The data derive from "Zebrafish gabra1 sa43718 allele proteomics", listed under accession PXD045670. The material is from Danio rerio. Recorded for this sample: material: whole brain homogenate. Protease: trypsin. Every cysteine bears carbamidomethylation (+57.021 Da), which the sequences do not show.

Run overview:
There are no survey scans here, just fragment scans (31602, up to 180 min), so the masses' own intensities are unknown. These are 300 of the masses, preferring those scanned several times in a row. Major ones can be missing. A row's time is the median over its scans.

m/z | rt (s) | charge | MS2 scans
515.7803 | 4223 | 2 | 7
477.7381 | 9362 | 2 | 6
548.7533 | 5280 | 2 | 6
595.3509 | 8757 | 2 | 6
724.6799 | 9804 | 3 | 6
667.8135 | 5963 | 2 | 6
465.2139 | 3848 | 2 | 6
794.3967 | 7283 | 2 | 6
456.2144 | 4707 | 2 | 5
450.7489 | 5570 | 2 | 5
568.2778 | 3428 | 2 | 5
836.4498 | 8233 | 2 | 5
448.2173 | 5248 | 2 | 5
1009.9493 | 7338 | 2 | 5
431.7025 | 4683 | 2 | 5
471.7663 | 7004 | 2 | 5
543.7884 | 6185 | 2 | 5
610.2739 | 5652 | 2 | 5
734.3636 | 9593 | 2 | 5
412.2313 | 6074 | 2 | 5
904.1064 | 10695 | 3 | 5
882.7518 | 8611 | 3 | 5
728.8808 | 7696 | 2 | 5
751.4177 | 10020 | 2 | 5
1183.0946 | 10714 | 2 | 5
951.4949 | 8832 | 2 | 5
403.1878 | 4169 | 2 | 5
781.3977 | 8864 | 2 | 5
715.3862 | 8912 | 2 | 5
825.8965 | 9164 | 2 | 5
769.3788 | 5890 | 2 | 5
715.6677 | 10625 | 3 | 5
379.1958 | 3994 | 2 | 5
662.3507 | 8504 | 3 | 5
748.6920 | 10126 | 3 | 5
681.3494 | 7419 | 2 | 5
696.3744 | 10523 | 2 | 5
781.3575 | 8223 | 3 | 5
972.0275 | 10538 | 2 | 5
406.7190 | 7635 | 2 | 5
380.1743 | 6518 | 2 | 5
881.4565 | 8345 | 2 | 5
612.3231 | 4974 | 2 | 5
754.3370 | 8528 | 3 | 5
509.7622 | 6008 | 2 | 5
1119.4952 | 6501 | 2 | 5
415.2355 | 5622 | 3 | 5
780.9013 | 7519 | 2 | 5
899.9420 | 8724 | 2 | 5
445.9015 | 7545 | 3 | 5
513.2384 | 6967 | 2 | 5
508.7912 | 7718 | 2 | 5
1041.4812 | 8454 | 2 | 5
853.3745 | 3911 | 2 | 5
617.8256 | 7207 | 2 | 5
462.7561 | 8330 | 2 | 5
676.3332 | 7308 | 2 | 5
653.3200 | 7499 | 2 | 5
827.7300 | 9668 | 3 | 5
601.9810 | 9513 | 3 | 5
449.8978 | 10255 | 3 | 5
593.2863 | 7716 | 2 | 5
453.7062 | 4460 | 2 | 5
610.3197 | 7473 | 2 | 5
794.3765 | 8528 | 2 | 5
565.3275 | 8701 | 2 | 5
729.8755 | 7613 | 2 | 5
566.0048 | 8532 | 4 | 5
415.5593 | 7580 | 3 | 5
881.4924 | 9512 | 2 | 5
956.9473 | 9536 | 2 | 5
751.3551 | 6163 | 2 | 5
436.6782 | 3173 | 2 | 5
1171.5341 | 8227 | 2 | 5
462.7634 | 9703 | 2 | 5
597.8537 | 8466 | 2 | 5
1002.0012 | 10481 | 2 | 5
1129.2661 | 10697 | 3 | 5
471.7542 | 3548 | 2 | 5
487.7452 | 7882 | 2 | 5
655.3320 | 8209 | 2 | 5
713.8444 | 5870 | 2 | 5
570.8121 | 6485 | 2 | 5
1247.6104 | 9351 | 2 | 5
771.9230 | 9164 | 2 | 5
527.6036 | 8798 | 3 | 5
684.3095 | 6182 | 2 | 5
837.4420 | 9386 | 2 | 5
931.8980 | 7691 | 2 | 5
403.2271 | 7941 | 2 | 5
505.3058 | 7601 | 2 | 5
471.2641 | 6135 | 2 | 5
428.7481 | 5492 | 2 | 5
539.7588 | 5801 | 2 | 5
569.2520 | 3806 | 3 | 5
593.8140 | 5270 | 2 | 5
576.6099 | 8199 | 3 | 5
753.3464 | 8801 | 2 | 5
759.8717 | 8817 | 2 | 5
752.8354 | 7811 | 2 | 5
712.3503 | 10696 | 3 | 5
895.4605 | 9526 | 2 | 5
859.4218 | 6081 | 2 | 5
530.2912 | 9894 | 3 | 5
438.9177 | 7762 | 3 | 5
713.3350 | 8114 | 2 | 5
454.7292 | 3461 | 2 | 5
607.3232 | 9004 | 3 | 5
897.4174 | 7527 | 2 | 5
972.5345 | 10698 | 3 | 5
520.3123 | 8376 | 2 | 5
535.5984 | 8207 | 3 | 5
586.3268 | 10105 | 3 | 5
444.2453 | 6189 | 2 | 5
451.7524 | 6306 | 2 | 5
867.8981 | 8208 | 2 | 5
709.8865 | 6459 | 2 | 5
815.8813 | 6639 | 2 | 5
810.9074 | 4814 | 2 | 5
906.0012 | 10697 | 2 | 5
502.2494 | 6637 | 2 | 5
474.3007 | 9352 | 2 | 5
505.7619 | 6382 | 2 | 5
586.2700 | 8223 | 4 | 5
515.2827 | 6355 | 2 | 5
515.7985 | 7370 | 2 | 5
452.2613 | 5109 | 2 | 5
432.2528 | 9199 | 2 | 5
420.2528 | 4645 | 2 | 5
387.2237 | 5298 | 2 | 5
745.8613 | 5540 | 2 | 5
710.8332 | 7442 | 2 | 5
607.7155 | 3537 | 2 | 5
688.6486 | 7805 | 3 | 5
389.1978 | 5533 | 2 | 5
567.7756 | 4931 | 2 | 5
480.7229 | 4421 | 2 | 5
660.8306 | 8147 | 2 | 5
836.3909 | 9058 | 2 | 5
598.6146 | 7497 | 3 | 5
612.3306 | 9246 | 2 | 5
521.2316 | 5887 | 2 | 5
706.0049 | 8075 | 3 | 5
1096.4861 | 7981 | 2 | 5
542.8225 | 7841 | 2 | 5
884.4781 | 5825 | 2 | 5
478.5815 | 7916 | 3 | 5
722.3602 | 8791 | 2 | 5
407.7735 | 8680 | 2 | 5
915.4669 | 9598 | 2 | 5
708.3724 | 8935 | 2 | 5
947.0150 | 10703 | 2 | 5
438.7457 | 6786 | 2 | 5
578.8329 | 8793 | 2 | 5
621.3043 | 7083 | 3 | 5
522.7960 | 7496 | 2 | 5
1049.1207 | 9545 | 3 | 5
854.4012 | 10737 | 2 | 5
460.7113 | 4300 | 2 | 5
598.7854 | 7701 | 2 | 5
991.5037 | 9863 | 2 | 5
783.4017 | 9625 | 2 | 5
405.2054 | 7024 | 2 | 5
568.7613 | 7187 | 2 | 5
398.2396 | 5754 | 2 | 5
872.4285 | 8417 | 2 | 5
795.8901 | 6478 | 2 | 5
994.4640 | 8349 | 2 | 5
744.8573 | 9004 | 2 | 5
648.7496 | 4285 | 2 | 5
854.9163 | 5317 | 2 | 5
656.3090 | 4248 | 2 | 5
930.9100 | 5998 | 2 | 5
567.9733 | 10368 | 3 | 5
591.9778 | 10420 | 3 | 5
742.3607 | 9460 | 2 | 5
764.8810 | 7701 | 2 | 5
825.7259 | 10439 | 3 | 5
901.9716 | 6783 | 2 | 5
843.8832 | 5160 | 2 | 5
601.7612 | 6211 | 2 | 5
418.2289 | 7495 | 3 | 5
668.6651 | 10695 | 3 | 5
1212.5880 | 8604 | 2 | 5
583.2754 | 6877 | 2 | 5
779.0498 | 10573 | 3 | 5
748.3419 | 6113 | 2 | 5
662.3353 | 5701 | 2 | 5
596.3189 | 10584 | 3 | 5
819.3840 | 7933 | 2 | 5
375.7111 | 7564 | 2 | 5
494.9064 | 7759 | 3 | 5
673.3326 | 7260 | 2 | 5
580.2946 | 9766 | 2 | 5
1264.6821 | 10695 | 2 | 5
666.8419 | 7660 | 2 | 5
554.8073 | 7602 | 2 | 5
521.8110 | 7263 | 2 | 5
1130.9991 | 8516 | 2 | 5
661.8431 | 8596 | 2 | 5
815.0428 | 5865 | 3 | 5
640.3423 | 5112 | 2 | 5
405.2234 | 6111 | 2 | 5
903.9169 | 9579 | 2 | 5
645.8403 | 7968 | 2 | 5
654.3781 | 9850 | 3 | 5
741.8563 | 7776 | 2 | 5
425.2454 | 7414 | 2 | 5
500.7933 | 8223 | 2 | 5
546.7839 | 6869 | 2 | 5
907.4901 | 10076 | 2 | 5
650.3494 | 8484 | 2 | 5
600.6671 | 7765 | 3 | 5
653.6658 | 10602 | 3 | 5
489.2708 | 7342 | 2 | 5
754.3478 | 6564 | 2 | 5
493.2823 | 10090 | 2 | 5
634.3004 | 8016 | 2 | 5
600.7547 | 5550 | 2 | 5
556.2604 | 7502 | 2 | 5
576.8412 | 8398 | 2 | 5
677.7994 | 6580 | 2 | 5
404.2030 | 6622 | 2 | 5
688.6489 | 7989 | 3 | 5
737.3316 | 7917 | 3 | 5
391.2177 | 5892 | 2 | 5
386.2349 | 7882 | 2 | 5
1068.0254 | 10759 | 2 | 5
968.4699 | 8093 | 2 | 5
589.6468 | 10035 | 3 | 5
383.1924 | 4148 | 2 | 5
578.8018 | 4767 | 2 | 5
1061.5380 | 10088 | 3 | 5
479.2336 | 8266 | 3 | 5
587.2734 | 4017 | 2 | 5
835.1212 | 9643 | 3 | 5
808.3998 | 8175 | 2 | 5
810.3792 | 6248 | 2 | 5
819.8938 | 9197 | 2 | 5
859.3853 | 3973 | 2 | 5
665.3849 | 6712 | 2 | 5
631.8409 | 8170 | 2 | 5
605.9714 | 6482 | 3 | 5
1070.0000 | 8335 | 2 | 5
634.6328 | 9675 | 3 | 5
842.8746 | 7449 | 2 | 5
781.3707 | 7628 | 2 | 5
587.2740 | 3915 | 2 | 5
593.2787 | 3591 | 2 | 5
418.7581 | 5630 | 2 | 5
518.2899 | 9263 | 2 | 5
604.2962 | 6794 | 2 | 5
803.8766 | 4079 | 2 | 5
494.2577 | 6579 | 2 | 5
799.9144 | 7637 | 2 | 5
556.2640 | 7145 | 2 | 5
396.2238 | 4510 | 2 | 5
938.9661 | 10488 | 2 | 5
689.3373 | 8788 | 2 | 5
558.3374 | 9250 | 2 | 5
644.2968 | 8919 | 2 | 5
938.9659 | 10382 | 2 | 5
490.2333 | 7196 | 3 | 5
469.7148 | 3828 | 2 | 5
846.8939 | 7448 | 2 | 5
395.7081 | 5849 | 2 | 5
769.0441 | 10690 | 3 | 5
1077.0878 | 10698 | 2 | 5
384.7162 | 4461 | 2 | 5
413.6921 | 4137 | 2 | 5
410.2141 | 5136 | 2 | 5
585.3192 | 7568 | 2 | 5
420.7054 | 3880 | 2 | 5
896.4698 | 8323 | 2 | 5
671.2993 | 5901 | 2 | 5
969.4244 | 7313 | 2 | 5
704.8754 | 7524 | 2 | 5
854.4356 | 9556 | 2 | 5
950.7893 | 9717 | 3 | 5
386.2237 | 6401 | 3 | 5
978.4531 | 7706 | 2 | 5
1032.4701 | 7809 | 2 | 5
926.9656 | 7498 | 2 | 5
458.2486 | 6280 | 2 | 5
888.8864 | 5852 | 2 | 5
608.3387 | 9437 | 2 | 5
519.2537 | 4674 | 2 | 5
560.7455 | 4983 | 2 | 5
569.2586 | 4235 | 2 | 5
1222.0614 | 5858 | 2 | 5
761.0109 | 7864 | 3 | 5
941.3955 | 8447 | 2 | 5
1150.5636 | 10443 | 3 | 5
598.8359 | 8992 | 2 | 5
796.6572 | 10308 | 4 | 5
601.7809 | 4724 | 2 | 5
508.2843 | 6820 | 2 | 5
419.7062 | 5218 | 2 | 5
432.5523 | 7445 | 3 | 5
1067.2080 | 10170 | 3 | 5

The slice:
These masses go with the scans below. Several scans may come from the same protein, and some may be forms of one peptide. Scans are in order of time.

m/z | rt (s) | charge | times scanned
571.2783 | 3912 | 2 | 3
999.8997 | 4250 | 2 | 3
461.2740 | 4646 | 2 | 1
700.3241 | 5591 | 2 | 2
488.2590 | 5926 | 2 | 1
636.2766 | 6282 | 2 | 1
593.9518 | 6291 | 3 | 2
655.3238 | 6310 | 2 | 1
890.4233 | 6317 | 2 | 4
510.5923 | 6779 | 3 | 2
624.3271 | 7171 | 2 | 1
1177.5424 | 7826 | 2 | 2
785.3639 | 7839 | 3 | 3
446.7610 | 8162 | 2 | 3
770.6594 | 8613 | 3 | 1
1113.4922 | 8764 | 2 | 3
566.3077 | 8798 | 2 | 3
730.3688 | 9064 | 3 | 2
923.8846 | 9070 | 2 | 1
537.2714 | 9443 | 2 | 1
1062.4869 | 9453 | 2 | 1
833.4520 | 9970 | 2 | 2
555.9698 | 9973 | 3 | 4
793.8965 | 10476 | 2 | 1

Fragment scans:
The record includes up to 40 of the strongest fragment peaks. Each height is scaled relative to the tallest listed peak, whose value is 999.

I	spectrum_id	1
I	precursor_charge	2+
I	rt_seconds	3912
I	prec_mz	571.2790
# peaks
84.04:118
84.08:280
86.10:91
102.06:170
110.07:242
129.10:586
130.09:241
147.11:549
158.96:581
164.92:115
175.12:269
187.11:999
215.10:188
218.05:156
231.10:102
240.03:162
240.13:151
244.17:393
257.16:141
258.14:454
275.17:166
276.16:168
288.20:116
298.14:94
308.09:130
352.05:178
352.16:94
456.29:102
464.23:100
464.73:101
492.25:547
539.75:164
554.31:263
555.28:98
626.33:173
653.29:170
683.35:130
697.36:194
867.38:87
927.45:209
Identified fragments:
y1 +K	147.11
y2 +Q	275.17
y5 +HVD	626.33
y6 +A	697.36
y8 +TE	927.45
y8²⁺	464.23
b2 +DV	215.10
b6	653.29
b8 +VD	867.38
y1-H2O	129.10
y1-NH3	130.09
y2-H2O	257.16
y2-NH3	258.14
b3-H2O	298.14
a2	187.11
internal-TE	231.10
internal-HVD	352.16
imm E-H2O	84.04
imm K-NH3	84.08
imm E	102.06
imm H	110.07
y8²⁺ isotope	464.73
Best candidate: DVTEAHVDQK
ID confidence: 0.99
From: Glutamine amidotransferase-like class 1 domain-containing protein 3, mitochondrial (gatd3, F1QCN0)

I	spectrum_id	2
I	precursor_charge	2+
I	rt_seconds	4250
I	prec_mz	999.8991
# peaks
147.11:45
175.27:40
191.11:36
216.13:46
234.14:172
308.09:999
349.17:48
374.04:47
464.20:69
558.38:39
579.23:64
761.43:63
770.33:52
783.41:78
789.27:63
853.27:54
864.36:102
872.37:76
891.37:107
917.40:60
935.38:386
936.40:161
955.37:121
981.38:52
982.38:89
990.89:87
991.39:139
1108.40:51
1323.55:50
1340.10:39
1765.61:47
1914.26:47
Identified fragments:
y1 +K	147.11
y2 +S	234.14
y3 +D	349.17
y4 +D	464.20
y5 +D	579.23
y8 +GVE	864.36
y12	1323.55
y17²⁺	935.38
b8	891.37
y2-H2O	216.13
p-H2O²⁺	990.89
p-NH3²⁺	991.39
Best candidate: EDTDSQSKEDGVEDDDSK
ID confidence: 0.99
From: Eukaryotic translation initiation factor 2 subunit 2 (eif2s2, Q6NY78)

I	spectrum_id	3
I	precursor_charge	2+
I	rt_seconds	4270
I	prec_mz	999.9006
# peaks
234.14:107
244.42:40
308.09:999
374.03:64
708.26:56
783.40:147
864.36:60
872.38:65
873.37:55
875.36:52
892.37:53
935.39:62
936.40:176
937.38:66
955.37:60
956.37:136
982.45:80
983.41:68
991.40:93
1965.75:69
The same precursor as scan 2 and at about the same time. The peaks in common include scan 2's y2, y8 and y17²⁺.
Identified fragments:
y2 +SK	234.14
y6	708.26
y8 +GV	864.36
y17²⁺	935.39
b8-H2O	873.37
p-NH3²⁺	991.40
Best candidate: EDTDSQSKEDGVEDDDSK
ID confidence: 0.60
From: Eukaryotic translation initiation factor 2 subunit 2 (eif2s2, Q6NY78), if the peptide is right

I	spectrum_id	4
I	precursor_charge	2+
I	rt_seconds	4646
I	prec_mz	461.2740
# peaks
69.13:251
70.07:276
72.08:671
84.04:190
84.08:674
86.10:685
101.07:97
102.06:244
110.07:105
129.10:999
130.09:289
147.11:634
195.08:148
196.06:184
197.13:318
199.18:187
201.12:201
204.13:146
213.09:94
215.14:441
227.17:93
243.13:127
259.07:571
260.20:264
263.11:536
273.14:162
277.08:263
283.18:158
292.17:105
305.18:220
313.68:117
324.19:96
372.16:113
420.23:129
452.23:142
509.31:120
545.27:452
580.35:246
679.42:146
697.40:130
Identified fragments:
y1 +K	147.11
y4 +AYK	509.31
y5 +A	580.35
y6 +V	679.42
b2 +EI	243.13
y1-H2O	129.10
y1-NH3	130.09
b3-H2O	324.19
a1	102.06
a2	215.14
imm V	72.08
imm E-H2O	84.04
imm K-NH3	84.08
imm L/I	86.10
Best candidate: EIVAAYKK
ID confidence: 0.80
From: Annexin A4 isoform X1 (anxa4, A0AC58GJ28), if the peptide is right

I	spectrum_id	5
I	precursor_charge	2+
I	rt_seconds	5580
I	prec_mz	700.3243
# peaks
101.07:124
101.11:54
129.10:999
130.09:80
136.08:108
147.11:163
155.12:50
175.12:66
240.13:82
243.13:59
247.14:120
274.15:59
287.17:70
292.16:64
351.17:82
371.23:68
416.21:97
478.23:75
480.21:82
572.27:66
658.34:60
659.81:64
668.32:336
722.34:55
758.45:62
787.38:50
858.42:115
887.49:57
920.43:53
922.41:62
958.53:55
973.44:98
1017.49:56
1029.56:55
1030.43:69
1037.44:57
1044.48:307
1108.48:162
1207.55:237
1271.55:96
Identified fragments:
y1 +K	147.11
y3 +GM[Oxidation]	351.17
y4 +E	480.21
y6 +LE	722.34
y8 +AE	922.41
y9 +D	1037.44
y10 +A	1108.48
y11 +Y	1271.55
b2 +KY	292.16
b4 +AD	478.23
b8	920.43
y1-H2O	129.10
y1-NH3	130.09
y3-CH4SO	287.17
y4-CH4SO	416.21
y6-CH4SO	658.34
y7-CH4SO	787.38
y8-CH4SO	858.42
y9-CH4SO	973.44
y10-CH4SO	1044.48
y11-CH4SO	1207.55
b2-H2O	274.15
a1	101.11
p-CH4SO²⁺	668.32
imm Y	136.08
Best candidate: KYADAELEEGM[Oxidation]K
ID confidence: 0.99
From: Eukaryotic translation initiation factor 2 subunit 2 (eif2s2, Q6NY78)

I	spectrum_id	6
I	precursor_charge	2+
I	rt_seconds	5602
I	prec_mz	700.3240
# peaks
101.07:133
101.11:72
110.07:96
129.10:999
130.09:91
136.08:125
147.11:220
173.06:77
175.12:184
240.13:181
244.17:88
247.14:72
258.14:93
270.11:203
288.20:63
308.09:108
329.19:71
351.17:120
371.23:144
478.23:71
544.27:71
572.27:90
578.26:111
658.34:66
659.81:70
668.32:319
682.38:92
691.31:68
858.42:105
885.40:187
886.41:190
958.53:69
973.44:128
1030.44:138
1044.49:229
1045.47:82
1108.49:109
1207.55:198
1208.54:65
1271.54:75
Same precursor as scan 5 and at about the same time. The peaks in common include scan 5's b4, y1, y3, y10 and y11.
Identified fragments:
y1 +K	147.11
y3 +GM[Oxidation]	351.17
y10	1108.49
y11 +Y	1271.54
b4	478.23
y1-H2O	129.10
y1-NH3	130.09
y6-CH4SO	658.34
y8-CH4SO	858.42
y9-CH4SO	973.44
y10-CH4SO	1044.49
y11-CH4SO	1207.55
a1	101.11
p-CH4SO²⁺	668.32
p-H2O²⁺	691.31
imm Y	136.08
Best candidate: KYADAELEEGM[Oxidation]K
ID confidence: 0.90
From: Eukaryotic translation initiation factor 2 subunit 2 (eif2s2, Q6NY78)

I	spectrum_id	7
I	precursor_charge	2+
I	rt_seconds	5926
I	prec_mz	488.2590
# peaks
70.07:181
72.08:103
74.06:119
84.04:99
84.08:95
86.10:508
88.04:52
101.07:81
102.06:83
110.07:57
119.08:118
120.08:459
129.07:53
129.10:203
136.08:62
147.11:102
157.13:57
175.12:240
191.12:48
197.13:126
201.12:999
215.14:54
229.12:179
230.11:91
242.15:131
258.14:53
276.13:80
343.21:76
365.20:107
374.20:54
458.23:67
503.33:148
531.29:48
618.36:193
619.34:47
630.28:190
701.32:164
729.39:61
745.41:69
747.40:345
Identified fragments:
y1 +R	175.12
y4 +SIK	503.33
y5 +D	618.36
y6 +E	747.40
y6²⁺	374.20
b2 +DI	229.12
y6-H2O	729.39
y6-H2O²⁺	365.20
a1	88.04
a2	201.12
imm E-H2O	84.04
imm K-NH3	84.08
imm L/I	86.10
imm E	102.06
Best candidate: DIEDSIKR
ID confidence: 0.99
From: Annexin A4 isoform X1 (anxa4, A0AC58GJ28)

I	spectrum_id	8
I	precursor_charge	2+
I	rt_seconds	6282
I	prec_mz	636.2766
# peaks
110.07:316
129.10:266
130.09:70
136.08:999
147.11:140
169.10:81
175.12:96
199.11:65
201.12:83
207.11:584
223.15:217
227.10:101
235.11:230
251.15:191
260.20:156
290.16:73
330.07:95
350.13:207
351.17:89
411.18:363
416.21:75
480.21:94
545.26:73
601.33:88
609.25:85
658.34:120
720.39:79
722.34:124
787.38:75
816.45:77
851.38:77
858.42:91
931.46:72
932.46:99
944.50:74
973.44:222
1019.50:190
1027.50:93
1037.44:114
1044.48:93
Against scan 6, this peptide measures about 128.09 Da lighter. The peaks in common include scan 6's y1 and y3. Shifted by that mass: that scan's b4 to 350.13 (b3 here).
Identified fragments:
y1 +K	147.11
y3 +GM[Oxidation]	351.17
y4 +E	480.21
y5 +E	609.25
y6 +L	722.34
y7 +E	851.38
y9 +DA	1037.44
b2 +YA	235.11
b3 +D	350.13
y1-H2O	129.10
y1-NH3	130.09
y4-CH4SO	416.21
y5-CH4SO	545.26
y6-CH4SO	658.34
y7-CH4SO	787.38
y8-CH4SO	858.42
y9-CH4SO	973.44
y10-CH4SO	1044.48
a2	207.11
imm Y	136.08
Best candidate: YADAELEEGM[Oxidation]K
ID confidence: 0.99
From: Eukaryotic translation initiation factor 2 subunit 2 (eif2s2, Q6NY78)

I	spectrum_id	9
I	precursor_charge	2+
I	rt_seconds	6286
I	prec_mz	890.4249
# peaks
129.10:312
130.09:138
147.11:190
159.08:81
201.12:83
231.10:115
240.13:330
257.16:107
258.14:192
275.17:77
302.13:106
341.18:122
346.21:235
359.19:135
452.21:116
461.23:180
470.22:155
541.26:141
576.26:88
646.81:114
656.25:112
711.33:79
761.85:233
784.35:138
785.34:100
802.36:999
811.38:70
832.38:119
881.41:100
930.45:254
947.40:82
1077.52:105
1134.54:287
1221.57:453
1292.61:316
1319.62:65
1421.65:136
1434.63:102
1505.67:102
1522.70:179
Identified fragments:
y1 +K	147.11
y2 +Q	275.17
y3 +A	346.21
y4 +D	461.23
y5 +D	576.26
y7 +PE	802.36
y8 +K	930.45
y9 +F	1077.52
y10 +G	1134.54
y11 +S	1221.57
y12 +A	1292.61
y12²⁺	646.81
y13 +E	1421.65
y13²⁺	711.33
y14 +T	1522.70
y14²⁺	761.85
y15²⁺ +V	811.38
b2 +GT	159.08
b3 +V	258.14
b4 +T	359.19
b13	1319.62
b14 +D	1434.63
b15 +A	1505.67
y1-H2O	129.10
y1-NH3	130.09
y2-H2O	257.16
y7-H2O	784.35
y7-NH3	785.34
b3-H2O	240.13
b4-H2O	341.18
b5-H2O	470.22
b6-H2O	541.26
b9-H2O	832.38
p-H2O²⁺	881.41
internal-TV	201.12
internal-TE	231.10
internal-TEA	302.13
internal-PEDDAQ	656.25
Best candidate: GTVTEASGFKPEDDAQK
ID confidence: 0.99
From: Annexin A4 isoform X1 (anxa4, A0AC58GJ28)

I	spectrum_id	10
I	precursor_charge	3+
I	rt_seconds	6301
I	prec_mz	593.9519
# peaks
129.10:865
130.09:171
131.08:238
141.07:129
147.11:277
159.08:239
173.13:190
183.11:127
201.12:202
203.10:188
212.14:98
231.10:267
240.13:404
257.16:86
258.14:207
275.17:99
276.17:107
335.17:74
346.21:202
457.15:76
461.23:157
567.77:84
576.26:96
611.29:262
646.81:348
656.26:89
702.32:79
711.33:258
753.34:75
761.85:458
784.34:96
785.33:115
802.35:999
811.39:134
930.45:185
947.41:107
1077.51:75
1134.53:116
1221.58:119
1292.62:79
The same neutral mass as scan 9, at another charge and at about the same time. Shared peaks include scan 9's y8, y10, y11, y12, y12²⁺, y13²⁺, y14²⁺ and y15²⁺.
Identified fragments:
y1 +K	147.11
y2 +Q	275.17
y3 +A	346.21
y4 +D	461.23
y5 +D	576.26
y7 +PE	802.35
y8 +K	930.45
y10 +GF	1134.53
y10²⁺	567.77
y11 +S	1221.58
y11²⁺	611.29
y12 +A	1292.62
y12²⁺	646.81
y13²⁺ +E	711.33
y14²⁺ +T	761.85
y15²⁺ +V	811.39
b2 +GT	159.08
b3 +V	258.14
b15²⁺	753.34
y1-H2O	129.10
y1-NH3	130.09
y2-H2O	257.16
y7-H2O	784.34
y7-NH3	785.33
y13-H2O²⁺	702.32
b2-H2O	141.07
b3-H2O	240.13
a2	131.08
internal-TV-CO	173.13
internal-TV-H2O	183.11
internal-TV	201.12
internal-TE-CO	203.10
internal-TE	231.10
internal-FK	276.17
internal-PEDD	457.15
Best candidate: GTVTEASGFKPEDDAQK
ID confidence: 0.99
From: Annexin A4 isoform X1 (anxa4, A0AC58GJ28)

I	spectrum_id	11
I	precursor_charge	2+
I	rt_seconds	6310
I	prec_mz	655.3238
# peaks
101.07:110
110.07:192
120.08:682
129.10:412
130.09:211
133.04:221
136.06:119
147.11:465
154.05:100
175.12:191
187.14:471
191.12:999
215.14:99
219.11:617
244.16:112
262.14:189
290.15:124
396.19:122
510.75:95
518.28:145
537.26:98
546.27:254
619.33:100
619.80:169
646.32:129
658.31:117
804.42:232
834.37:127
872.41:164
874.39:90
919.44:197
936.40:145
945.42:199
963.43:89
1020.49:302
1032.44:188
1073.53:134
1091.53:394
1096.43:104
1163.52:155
Identified fragments:
y1 +K	147.11
y2 +D	262.14
y7	804.42
y8 +D	919.44
y9 +T	1020.49
y9²⁺	510.75
y10 +A	1091.53
y10²⁺	546.27
y11²⁺ +F	619.80
b2 +AF	219.11
b3 +A	290.15
b8	834.37
b11 +LTD	1163.52
y1-H2O	129.10
y1-NH3	130.09
y10-H2O²⁺	537.26
a2	191.12
p-H2O²⁺	646.32
internal-LT-CO	187.14
internal-LT	215.14
imm F	120.08
Best candidate: AFATDGRDLTDK
ID confidence: 0.99
From: Parvalbumin 6 isoform X1 (pvalb6, A0AC58IIH2)

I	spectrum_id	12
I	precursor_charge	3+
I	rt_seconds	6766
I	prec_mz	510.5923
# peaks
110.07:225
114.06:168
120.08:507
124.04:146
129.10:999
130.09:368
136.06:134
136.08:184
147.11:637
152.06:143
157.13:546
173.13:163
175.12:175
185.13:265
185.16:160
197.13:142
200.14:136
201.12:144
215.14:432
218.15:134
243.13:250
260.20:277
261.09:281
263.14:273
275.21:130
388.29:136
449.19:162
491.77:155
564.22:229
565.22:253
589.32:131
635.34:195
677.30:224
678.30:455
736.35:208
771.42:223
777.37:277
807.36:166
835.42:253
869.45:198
Identified fragments:
y1 +K	147.11
y2 +K	275.21
y3 +I	388.29
y7	869.45
y8²⁺ +L	491.77
y11²⁺ +SSI	635.34
b1 +[Acetyl]-A	114.06
b2 +M[Oxidation]	261.09
y1-H2O	129.10
y1-NH3	130.09
imm H	110.07
Best candidate: [Acetyl]-AM[Oxidation]SSILNHDDIKK
ID confidence: 0.99
From: Parvalbumin 6 isoform X1 (pvalb6, A0AC58IIH2)

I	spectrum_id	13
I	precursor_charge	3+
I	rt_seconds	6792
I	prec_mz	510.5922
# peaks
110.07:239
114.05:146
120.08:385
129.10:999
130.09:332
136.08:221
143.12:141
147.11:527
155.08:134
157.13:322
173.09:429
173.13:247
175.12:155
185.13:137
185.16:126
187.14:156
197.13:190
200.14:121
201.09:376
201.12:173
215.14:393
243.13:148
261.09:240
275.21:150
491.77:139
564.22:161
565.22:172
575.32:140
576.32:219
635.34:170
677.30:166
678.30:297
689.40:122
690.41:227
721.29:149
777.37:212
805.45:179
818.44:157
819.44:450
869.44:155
The same precursor as scan 12 and at about the same time. Shared peaks include scan 12's b1, b2, y1, y2, y7, y8²⁺ and y11²⁺.
Identified fragments:
y1 +K	147.11
y2 +K	275.21
y7	869.44
y8²⁺ +L	491.77
y11²⁺ +SSI	635.34
b1 +[Acetyl]-A	114.05
b2 +M[Oxidation]	261.09
y1-H2O	129.10
y1-NH3	130.09
imm H	110.07
Best candidate: [Acetyl]-AM[Oxidation]SSILNHDDIKK
ID confidence: 0.99
From: Parvalbumin 6 isoform X1 (pvalb6, A0AC58IIH2)

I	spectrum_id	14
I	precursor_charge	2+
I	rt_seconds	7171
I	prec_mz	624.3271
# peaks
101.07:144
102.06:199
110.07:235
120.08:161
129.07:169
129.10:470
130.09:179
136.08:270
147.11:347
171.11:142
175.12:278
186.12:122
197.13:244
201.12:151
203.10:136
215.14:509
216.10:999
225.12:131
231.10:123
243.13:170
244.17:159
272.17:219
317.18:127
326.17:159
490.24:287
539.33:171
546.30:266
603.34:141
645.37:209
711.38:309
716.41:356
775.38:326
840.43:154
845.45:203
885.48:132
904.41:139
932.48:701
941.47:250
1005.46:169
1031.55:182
Identified fragments:
y1 +R	175.12
y5	546.30
y6 +V	645.37
y7 +A	716.41
y8 +E	845.45
y9 +S	932.48
y10 +V	1031.55
b2 +TN	216.10
imm E	102.06
Best candidate: TNVSEAVANSVR with an M+1 precursor
ID confidence: 0.90
From: Triosephosphate isomerase B (tpi1b, Q90XG0)

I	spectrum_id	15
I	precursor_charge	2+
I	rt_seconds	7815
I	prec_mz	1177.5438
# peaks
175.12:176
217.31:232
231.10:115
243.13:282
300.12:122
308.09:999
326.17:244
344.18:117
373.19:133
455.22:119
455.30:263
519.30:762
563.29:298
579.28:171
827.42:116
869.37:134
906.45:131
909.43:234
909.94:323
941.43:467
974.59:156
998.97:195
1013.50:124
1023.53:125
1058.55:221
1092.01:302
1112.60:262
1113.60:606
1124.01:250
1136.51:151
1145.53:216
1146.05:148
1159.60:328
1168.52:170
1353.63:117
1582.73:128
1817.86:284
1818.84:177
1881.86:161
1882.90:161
Identified fragments:
y4	519.30
y11	1353.63
y13 +TQ	1582.73
y16 +PSD	1881.86
y16²⁺	941.43
b2 +IE	243.13
b3 +T	344.18
y4-CH4SO	455.30
y16-CH4SO	1817.86
y16-CH4SO²⁺	909.43
b3-H2O	326.17
b4-H2O	455.22
p-CH4SO²⁺	1145.53
internal-PSD	300.12
internal-PM[Oxidation]K	373.19
y16-CH4SO²⁺ isotope	909.94
Best candidate: IETEPSDTQENDDFTLPM[Oxidation]KK
ID confidence: 0.90
From: Eukaryotic translation initiation factor 2 subunit 2 (eif2s2, Q6NY78)

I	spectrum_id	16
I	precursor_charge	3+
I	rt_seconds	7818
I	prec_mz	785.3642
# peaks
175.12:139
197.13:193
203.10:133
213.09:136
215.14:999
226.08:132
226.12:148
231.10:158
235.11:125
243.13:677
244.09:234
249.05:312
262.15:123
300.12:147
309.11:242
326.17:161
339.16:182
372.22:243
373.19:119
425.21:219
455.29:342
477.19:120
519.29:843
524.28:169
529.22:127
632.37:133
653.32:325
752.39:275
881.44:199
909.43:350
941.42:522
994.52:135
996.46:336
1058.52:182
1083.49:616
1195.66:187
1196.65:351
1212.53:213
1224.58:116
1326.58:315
The same neutral mass as scan 15, in a different charge state and at about the same time. Shared peaks include that scan's b2, y4 and y16²⁺.
Identified fragments:
y4	519.29
y5 +L	632.37
y10	1224.58
y16²⁺	941.42
b2 +IE	243.13
y4-CH4SO	455.29
y16-CH4SO²⁺	909.43
b3-H2O	326.17
a2	215.14
internal-PSD	300.12
internal-PM[Oxidation]K	373.19
internal-PSDTQ	529.22
Best candidate: IETEPSDTQENDDFTLPM[Oxidation]KK
ID confidence: 0.90
From: Eukaryotic translation initiation factor 2 subunit 2 (eif2s2, Q6NY78)
Probable second peptide in the scan: EINESDEVEVYSR [z=2] - y1 175.12, y2 262.15, y3 425.21, y4 524.28, y5 653.32, y6 752.39, y8 996.46, y9 1083.49, y10 1212.53, y11 1326.58

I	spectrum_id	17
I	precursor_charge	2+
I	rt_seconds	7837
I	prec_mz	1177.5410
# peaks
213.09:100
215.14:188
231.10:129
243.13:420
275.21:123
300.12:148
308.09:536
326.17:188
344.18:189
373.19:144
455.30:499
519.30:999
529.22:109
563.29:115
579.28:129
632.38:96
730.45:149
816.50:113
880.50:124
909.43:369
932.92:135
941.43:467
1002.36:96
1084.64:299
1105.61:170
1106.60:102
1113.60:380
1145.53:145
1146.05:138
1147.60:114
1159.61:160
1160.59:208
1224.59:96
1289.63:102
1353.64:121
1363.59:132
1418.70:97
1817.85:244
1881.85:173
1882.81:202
The same neutral mass as scan 16, in a different charge state and at about the same time. The peaks in common include that scan's b2, y4, y5, y10 and y16²⁺.
Identified fragments:
y2 +KK	275.21
y4 +PM[Oxidation]	519.30
y5 +L	632.38
y7 +FT	880.50
y10 +NDD	1224.59
y11 +E	1353.64
y16	1881.85
y16²⁺	941.43
b2 +IE	243.13
b3 +T	344.18
y4-CH4SO	455.30
y10-CH4SO	1160.59
y11-CH4SO	1289.63
y16-CH4SO	1817.85
y16-CH4SO²⁺	909.43
y16-NH3²⁺	932.92
b3-H2O	326.17
a2	215.14
internal-PSD	300.12
internal-PM[Oxidation]K	373.19
internal-PSDTQ	529.22
Best candidate: IETEPSDTQENDDFTLPM[Oxidation]KK
ID confidence: 0.90
From: Eukaryotic translation initiation factor 2 subunit 2 (eif2s2, Q6NY78)

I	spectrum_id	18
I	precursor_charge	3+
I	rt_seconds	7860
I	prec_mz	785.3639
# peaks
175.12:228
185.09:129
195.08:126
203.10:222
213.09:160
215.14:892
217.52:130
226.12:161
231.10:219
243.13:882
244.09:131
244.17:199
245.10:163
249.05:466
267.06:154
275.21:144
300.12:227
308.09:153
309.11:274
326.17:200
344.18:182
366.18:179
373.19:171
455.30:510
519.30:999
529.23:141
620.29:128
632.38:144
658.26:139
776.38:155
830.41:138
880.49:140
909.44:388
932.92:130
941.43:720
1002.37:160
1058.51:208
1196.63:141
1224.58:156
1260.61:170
The same precursor as scan 16. The peaks in common include that scan's b2, y4, y5, y10 and y16²⁺.
Identified fragments:
y2 +KK	275.21
y4 +PM[Oxidation]	519.30
y5 +L	632.38
y7 +FT	880.49
y10 +NDD	1224.58
y16²⁺	941.43
b2 +IE	243.13
b3 +T	344.18
y4-CH4SO	455.30
y16-NH3²⁺	932.92
b3-H2O	326.17
a2	215.14
internal-PS	185.09
internal-ET-CO	203.10
internal-ET-H2O	213.09
internal-ET	231.10
internal-EN	244.09
internal-PM[Oxidation]	245.10
internal-PSD	300.12
internal-PM[Oxidation]K	373.19
internal-PSDTQ	529.23
Best candidate: IETEPSDTQENDDFTLPM[Oxidation]KK
ID confidence: 0.90
From: Eukaryotic translation initiation factor 2 subunit 2 (eif2s2, Q6NY78)

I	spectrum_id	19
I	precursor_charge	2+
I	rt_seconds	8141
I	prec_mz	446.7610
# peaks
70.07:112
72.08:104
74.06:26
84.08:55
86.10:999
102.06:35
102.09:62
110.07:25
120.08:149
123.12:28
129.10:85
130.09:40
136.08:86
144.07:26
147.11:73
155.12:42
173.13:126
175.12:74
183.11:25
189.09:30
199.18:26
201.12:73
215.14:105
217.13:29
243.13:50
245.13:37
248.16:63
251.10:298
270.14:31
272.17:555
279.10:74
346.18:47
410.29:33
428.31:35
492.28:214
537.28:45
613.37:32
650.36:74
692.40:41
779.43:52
Identified fragments:
y1 +K	147.11
y2 +T	248.16
y4 +PF	492.28
y6 +SL	692.40
y7 +S	779.43
b2 +LS	201.12
y1-H2O	129.10
y1-NH3	130.09
b2-H2O	183.11
b3-H2O	270.14
a2	173.13
internal-PF-CO	217.13
internal-PF	245.13
internal-PFT	346.18
imm P	70.07
imm T	74.06
imm K-NH3	84.08
imm L/I	86.10
imm F	120.08
Best candidate: LSSLPFTK
ID confidence: 0.99
From: Nuclear transport factor 2 isoform X1 (nutf2, A0AC58HTA0)

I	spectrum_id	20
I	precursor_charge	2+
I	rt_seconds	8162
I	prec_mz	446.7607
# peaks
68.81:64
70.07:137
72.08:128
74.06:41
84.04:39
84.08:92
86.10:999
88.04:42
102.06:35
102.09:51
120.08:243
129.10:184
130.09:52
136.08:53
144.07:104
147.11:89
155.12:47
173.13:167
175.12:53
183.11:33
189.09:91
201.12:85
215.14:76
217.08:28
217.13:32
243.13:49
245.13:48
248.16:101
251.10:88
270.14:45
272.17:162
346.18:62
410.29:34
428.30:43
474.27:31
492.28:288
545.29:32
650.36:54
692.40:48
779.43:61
The same precursor as scan 19 and at about the same time. Recurring here: that scan's b2, y1, y2, y4, y6 and y7.
Identified fragments:
y1 +K	147.11
y2 +T	248.16
y4 +PF	492.28
y6 +SL	692.40
y7 +S	779.43
b2 +LS	201.12
y1-H2O	129.10
y1-NH3	130.09
y4-H2O	474.27
b2-H2O	183.11
b3-H2O	270.14
a2	173.13
internal-PF-CO	217.13
internal-PF	245.13
internal-PFT	346.18
imm P	70.07
imm T	74.06
imm K-NH3	84.08
imm L/I	86.10
imm F	120.08
Best candidate: LSSLPFTK
ID confidence: 0.99
From: Nuclear transport factor 2 isoform X1 (nutf2, A0AC58HTA0)

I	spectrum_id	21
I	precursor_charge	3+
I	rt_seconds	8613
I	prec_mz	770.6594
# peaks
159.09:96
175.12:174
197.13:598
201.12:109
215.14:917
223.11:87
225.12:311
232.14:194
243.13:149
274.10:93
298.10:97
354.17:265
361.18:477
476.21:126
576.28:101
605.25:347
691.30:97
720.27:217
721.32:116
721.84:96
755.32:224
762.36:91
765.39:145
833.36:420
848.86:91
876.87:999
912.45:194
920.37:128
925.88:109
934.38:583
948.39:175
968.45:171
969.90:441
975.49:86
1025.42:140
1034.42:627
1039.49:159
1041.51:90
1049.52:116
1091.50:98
Identified fragments:
y1 +R	175.12
y2 +G	232.14
y3 +E	361.18
y4 +D	476.21
y5 +E	605.25
y6 +D	720.27
y7 +L	833.36
y8 +D	948.39
y12²⁺	755.32
y15²⁺ +GGE	876.87
y16²⁺ +D	934.38
y17²⁺ +A	969.90
y18²⁺ +E	1034.42
b2 +EI	243.13
y16-NH3²⁺	925.88
y18-H2O²⁺	1025.42
b2-H2O	225.12
b3-H2O	354.17
a2	215.14
Best candidate: EIEADGGEEREFDLDEDEGR
ID confidence: 0.99
From: Eukaryotic translation initiation factor 2 subunit 2 (eif2s2, Q6NY78)

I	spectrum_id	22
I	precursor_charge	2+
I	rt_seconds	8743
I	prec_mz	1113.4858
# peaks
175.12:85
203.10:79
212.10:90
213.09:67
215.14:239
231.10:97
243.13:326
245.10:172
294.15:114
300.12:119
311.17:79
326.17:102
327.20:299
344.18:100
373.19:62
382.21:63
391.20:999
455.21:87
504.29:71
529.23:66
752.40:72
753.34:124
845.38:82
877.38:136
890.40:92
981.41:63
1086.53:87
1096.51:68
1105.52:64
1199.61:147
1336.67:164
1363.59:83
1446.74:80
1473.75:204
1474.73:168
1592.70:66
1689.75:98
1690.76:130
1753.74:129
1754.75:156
Against scan 17, the neutral mass is about 128.11 Da lighter. The peaks in common include scan 17's b2 and b3. Moved by the same mass, divided by the ion's charge: that scan's y7 to 752.40 (y6 here), y16 to 1753.74 (y15 here), y16²⁺ to 877.38 (y15²⁺ here).
Identified fragments:
y2 +M[Oxidation]K	294.15
y3 +P	391.20
y4 +L	504.29
y6 +FT	752.40
y9 +NDD	1096.51
y15	1753.74
y15²⁺	877.38
b2 +IE	243.13
b3 +T	344.18
y3-CH4SO	327.20
y3-H2O	373.19
y14-CH4SO	1592.70
y15-CH4SO	1689.75
y15-CH4SO²⁺	845.38
b3-H2O	326.17
b4-H2O	455.21
a2	215.14
internal-ET-CO	203.10
internal-ET-H2O	213.09
internal-ET	231.10
internal-PM[Oxidation]	245.10
internal-PSD	300.12
y15-CH4SO isotope	1690.76
y15 isotope	1754.75
Best candidate: IETEPSDTQENDDFTLPM[Oxidation]K
ID confidence: 0.90
From: Eukaryotic translation initiation factor 2 subunit 2 (eif2s2, Q6NY78)

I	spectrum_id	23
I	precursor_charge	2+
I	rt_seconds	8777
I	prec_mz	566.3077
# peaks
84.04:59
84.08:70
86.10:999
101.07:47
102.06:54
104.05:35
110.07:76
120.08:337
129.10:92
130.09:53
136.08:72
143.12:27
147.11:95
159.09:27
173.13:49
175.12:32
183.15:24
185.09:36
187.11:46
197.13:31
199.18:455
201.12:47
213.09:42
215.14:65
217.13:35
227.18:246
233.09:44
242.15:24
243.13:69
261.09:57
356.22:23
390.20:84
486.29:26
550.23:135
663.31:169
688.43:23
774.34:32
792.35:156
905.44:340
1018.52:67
Identified fragments:
y1 +K	147.11
y4 +GGE	390.20
y5 +C	550.23
y6 +L	663.31
y7 +E	792.35
y8 +L	905.44
y9 +L	1018.52
b2 +IL	227.18
y1-H2O	129.10
y1-NH3	130.09
y7-H2O	774.34
a2	199.18
internal-LE-CO	215.14
internal-LE	243.13
internal-LLE	356.22
imm E-H2O	84.04
imm K-NH3	84.08
imm L/I	86.10
imm E	102.06
Best candidate: ILLELCGGEK
ID confidence: 0.99
From: Annexin A4 isoform X1 (anxa4, A0AC58GJ28)

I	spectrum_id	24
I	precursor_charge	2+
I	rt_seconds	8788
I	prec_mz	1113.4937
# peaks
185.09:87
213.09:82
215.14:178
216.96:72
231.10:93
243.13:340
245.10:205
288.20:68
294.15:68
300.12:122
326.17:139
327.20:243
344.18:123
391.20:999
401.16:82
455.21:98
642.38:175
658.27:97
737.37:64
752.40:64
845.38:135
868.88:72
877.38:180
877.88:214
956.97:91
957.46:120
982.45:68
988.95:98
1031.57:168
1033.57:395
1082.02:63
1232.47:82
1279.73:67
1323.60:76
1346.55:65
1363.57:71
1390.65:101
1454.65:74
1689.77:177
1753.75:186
The same precursor as scan 22. Shared peaks include that scan's b2, b3, y2, y3, y6, y15 and y15²⁺.
Identified fragments:
y2 +M[Oxidation]K	294.15
y3 +P	391.20
y6 +FTL	752.40
y8 +DD	982.45
y12	1454.65
y15 +PSD	1753.75
y15²⁺	877.38
b2 +IE	243.13
b3 +T	344.18
y3-CH4SO	327.20
y12-CH4SO	1390.65
y15-CH4SO²⁺	845.38
b3-H2O	326.17
b4-H2O	455.21
a2	215.14
internal-PS	185.09
internal-ET-H2O	213.09
internal-ET	231.10
internal-PM[Oxidation]	245.10
internal-PSD	300.12
internal-PSDT	401.16
internal-PSDTQE	658.27
y15²⁺ isotope	877.88
Best candidate: IETEPSDTQENDDFTLPM[Oxidation]K
ID confidence: 0.90
From: Eukaryotic translation initiation factor 2 subunit 2 (eif2s2, Q6NY78)

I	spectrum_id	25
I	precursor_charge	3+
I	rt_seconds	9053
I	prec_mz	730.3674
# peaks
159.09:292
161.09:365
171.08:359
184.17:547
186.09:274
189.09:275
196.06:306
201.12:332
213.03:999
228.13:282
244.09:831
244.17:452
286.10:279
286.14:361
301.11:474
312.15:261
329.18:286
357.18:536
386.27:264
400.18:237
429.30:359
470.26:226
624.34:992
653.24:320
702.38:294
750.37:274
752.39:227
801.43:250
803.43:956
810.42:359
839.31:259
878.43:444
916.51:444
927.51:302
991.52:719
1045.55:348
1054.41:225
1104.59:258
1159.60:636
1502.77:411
Identified fragments:
y2 +PK	244.17
y6	702.38
y7 +T	803.43
y8 +I	916.51
y9 +E	1045.55
y10 +N	1159.60
y13 +TEL	1502.77
y14²⁺ +V	801.43
b2 +ST	189.09
y4-NH3	470.26
b2-H2O	171.08
b3-H2O	286.10
a2	161.09
internal-DGQ	301.11
internal-ELN	357.18
internal-DGQV	400.18
Best candidate: STDGQVVTELNEITTNDKPK
ID confidence: 0.90
From: Transporter (slc6a1a, F1QUY7)

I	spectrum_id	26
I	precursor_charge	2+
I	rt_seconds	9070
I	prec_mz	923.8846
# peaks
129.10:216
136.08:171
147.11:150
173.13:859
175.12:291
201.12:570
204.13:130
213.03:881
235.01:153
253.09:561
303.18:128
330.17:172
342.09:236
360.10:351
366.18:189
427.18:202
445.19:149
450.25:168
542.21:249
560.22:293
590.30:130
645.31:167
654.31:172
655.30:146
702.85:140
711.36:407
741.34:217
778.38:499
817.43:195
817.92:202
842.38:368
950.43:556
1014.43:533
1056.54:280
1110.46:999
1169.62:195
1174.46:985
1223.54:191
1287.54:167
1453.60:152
Identified fragments:
y1 +R	175.12
y2 +Q	303.18
y3 +F	450.25
y5 +GM[Oxidation]	654.31
y6 +S	741.34
y7 +T	842.38
y9 +GD	1014.43
y10 +C	1174.46
y11 +I	1287.54
b2 +SL	201.12
b3 +E	330.17
b4 +D	445.19
b5 +D	560.22
y5-CH4SO	590.30
y7-CH4SO	778.38
y9-CH4SO	950.43
y10-CH4SO	1110.46
y11-CH4SO	1223.54
y13-CH4SO	1453.60
b4-H2O	427.18
b5-H2O	542.21
b6-H2O	655.30
a2	173.13
internal-EDD-H2O	342.09
internal-EDD	360.10
Best candidate: SLEDDICGDTSGM[Oxidation]FQR
ID confidence: 0.99
From: Annexin A4 isoform X1 (anxa4, A0AC58GJ28)

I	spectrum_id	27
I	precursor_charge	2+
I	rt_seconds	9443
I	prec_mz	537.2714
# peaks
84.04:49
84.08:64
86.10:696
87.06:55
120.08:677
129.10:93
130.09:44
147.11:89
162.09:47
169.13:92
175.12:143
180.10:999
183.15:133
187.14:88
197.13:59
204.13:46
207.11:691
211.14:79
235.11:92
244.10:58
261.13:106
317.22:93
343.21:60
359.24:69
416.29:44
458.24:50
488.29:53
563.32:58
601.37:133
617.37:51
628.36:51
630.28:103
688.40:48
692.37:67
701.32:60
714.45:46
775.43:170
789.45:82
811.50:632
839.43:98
Identified fragments:
y1 +K	147.11
y3 +GL	317.22
y4 +V	416.29
y5 +M[Oxidation]	563.32
y6 +E	692.37
y7 +F	839.43
b2 +SF	235.11
y1-H2O	129.10
y1-NH3	130.09
y6-CH4SO	628.36
y7-CH4SO	775.43
a2	207.11
imm E-H2O	84.04
imm K-NH3	84.08
imm L/I	86.10
imm F	120.08
Best candidate: SFFEM[Oxidation]VGLK
ID confidence: 0.99
From: Parvalbumin 6 isoform X1 (pvalb6, A0AC58IIH2)

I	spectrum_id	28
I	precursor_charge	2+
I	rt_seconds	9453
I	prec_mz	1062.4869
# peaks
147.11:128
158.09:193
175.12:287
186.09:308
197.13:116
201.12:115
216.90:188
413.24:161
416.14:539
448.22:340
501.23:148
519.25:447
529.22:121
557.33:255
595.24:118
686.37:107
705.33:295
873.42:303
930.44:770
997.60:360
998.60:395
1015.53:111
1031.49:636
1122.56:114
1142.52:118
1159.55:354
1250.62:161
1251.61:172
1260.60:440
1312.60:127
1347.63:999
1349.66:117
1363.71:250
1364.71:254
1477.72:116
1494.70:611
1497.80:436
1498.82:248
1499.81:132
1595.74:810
Identified fragments:
y1 +R	175.12
y4 +GSE	448.22
y5 +A	519.25
y6 +W	705.33
y8 +PA	873.42
y9 +G	930.44
y10 +T	1031.49
y11 +Q	1159.55
y12 +T	1260.60
y13 +S	1347.63
y14 +F	1494.70
y15 +T	1595.74
b2 +NA	186.09
b4 +DD	416.14
b5 +I	529.22
y11-NH3	1142.52
a2	158.09
a5	501.23
Best candidate: NADDITFSTQTGPAWAGSER
ID confidence: 0.99
From: Eukaryotic translation initiation factor 2 subunit 2 (eif2s2, Q6NY78)

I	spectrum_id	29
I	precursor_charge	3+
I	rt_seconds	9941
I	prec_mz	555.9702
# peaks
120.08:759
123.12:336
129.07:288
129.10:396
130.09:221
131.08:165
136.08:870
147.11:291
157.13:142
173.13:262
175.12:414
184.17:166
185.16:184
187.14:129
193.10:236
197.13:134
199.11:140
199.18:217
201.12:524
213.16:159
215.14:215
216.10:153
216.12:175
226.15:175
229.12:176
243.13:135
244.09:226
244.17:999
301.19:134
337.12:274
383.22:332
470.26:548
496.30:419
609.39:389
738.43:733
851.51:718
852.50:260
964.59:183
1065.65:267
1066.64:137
Identified fragments:
y1 +R	175.12
y3 +AH	383.22
y4 +L	496.30
y5 +I	609.39
y6 +E	738.43
y7 +I	851.51
y8 +I	964.59
y9 +T	1065.65
b2 +GA	129.07
Best candidate: GAGTNEATIIEILAHR
ID confidence: 0.99
From: Annexin A4 isoform X1 (anxa4, A0AC58GJ28)

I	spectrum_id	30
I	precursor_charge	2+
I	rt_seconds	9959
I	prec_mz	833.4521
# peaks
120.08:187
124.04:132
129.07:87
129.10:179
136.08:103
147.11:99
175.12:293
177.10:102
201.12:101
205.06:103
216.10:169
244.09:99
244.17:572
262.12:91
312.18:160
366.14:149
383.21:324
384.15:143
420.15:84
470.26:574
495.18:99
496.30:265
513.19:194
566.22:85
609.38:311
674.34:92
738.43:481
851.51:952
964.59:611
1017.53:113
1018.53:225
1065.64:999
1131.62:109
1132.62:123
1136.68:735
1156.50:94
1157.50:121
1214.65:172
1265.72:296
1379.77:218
Same neutral mass as scan 29, at another charge and at about the same time. Shared peaks include scan 29's y1, y3, y4, y5, y6, y7, y8 and y9.
Identified fragments:
y1 +R	175.12
y2 +H	312.18
y3 +A	383.21
y4 +L	496.30
y5 +I	609.38
y6 +E	738.43
y7 +I	851.51
y8 +I	964.59
y9 +T	1065.64
y10 +A	1136.68
y11 +E	1265.72
y12 +N	1379.77
b2 +GA	129.07
b5-NH3	384.15
b6-NH3	513.19
internal-TN	216.10
internal-NE	244.09
Best candidate: GAGTNEATIIEILAHR
ID confidence: 0.99
From: Annexin A4 isoform X1 (anxa4, A0AC58GJ28)

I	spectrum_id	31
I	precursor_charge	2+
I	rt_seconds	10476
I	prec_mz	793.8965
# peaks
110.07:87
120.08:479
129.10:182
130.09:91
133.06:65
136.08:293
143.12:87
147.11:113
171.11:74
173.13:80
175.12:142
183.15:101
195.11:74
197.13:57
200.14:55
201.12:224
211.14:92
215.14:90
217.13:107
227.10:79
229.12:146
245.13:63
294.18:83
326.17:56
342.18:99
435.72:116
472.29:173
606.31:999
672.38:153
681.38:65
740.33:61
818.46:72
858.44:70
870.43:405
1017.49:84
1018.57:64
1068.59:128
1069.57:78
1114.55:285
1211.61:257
Identified fragments:
y1 +R	175.12
y4 +SPL	472.29
y8	870.43
y8²⁺	435.72
y10 +PF	1114.55
y11 +P	1211.61
y11²⁺	606.31
b2 +DL	229.12
a2	201.12
internal-PL-CO	183.15
internal-PP	195.11
internal-PL	211.14
internal-FP-CO	217.13
internal-FP	245.13
internal-FPP	342.18
imm F	120.08
Best candidate: DLFPPFPGEDSPLR
ID confidence: 0.99
From: Small ribosomal subunit protein uS11m (mrps11, Q5VSI2)

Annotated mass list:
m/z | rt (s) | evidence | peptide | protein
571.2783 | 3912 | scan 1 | DVTEAHVDQK | gatd3
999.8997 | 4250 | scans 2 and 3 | EDTDSQSKEDGVEDDDSK | eif2s2
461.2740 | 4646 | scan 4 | EIVAAYKK (uncertain) | anxa4, if the peptide is right
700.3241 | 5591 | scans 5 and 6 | KYADAELEEGM[Oxidation]K | eif2s2
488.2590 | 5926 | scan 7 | DIEDSIKR | anxa4
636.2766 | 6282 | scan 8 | YADAELEEGM[Oxidation]K | eif2s2
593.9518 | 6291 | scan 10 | GTVTEASGFKPEDDAQK | anxa4
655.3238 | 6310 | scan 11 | AFATDGRDLTDK | pvalb6
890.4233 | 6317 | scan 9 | GTVTEASGFKPEDDAQK | anxa4
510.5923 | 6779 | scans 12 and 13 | [Acetyl]-AM[Oxidation]SSILNHDDIKK | pvalb6
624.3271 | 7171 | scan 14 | TNVSEAVANSVR with an M+1 precursor | tpi1b
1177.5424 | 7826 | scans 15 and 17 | IETEPSDTQENDDFTLPM[Oxidation]KK | eif2s2
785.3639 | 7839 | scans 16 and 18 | IETEPSDTQENDDFTLPM[Oxidation]KK | eif2s2
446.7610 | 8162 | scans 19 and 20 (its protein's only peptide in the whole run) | LSSLPFTK | nutf2 (rests on one peptide)
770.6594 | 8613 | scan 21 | EIEADGGEEREFDLDEDEGR | eif2s2
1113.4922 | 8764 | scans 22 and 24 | IETEPSDTQENDDFTLPM[Oxidation]K | eif2s2
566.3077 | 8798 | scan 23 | ILLELCGGEK | anxa4
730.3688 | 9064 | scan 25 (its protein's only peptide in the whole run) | STDGQVVTELNEITTNDKPK | slc6a1a (rests on one peptide)
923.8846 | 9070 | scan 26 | SLEDDICGDTSGM[Oxidation]FQR | anxa4
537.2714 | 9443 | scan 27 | SFFEM[Oxidation]VGLK | pvalb6
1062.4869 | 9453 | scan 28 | NADDITFSTQTGPAWAGSER | eif2s2
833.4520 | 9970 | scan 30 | GAGTNEATIIEILAHR | anxa4
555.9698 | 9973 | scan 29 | GAGTNEATIIEILAHR | anxa4
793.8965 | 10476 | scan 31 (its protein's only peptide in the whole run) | DLFPPFPGEDSPLR | mrps11 (rests on one peptide)

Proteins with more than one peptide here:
- Scans 2, 5, 6, 8, 15, 16, 17, 18, 21, 22, 24 and 28: 7 peptides of Eukaryotic translation initiation factor 2 subunit 2 (eif2s2, Q6NY78). These scans cover residues 43-62, 87-98, 102-121 and 129-166 of its 327 residues. Scan 3 may belong here too.
- Scans 7, 9, 10, 23, 26, 29 and 30: 5 peptides of Annexin A4 isoform X1 (anxa4, A0AC58GJ28). These scans cover residues 8-24, 31-46, 137-152, 221-228 and 312-321 of its 321 residues. Scan 4 may belong here too.
- Scans 11, 12, 13 and 27: 3 peptides of Parvalbumin 6 isoform X1 (pvalb6, A0AC58IIH2). These scans cover residues 95-107, 122-130 and 163-174 of its 202 residues.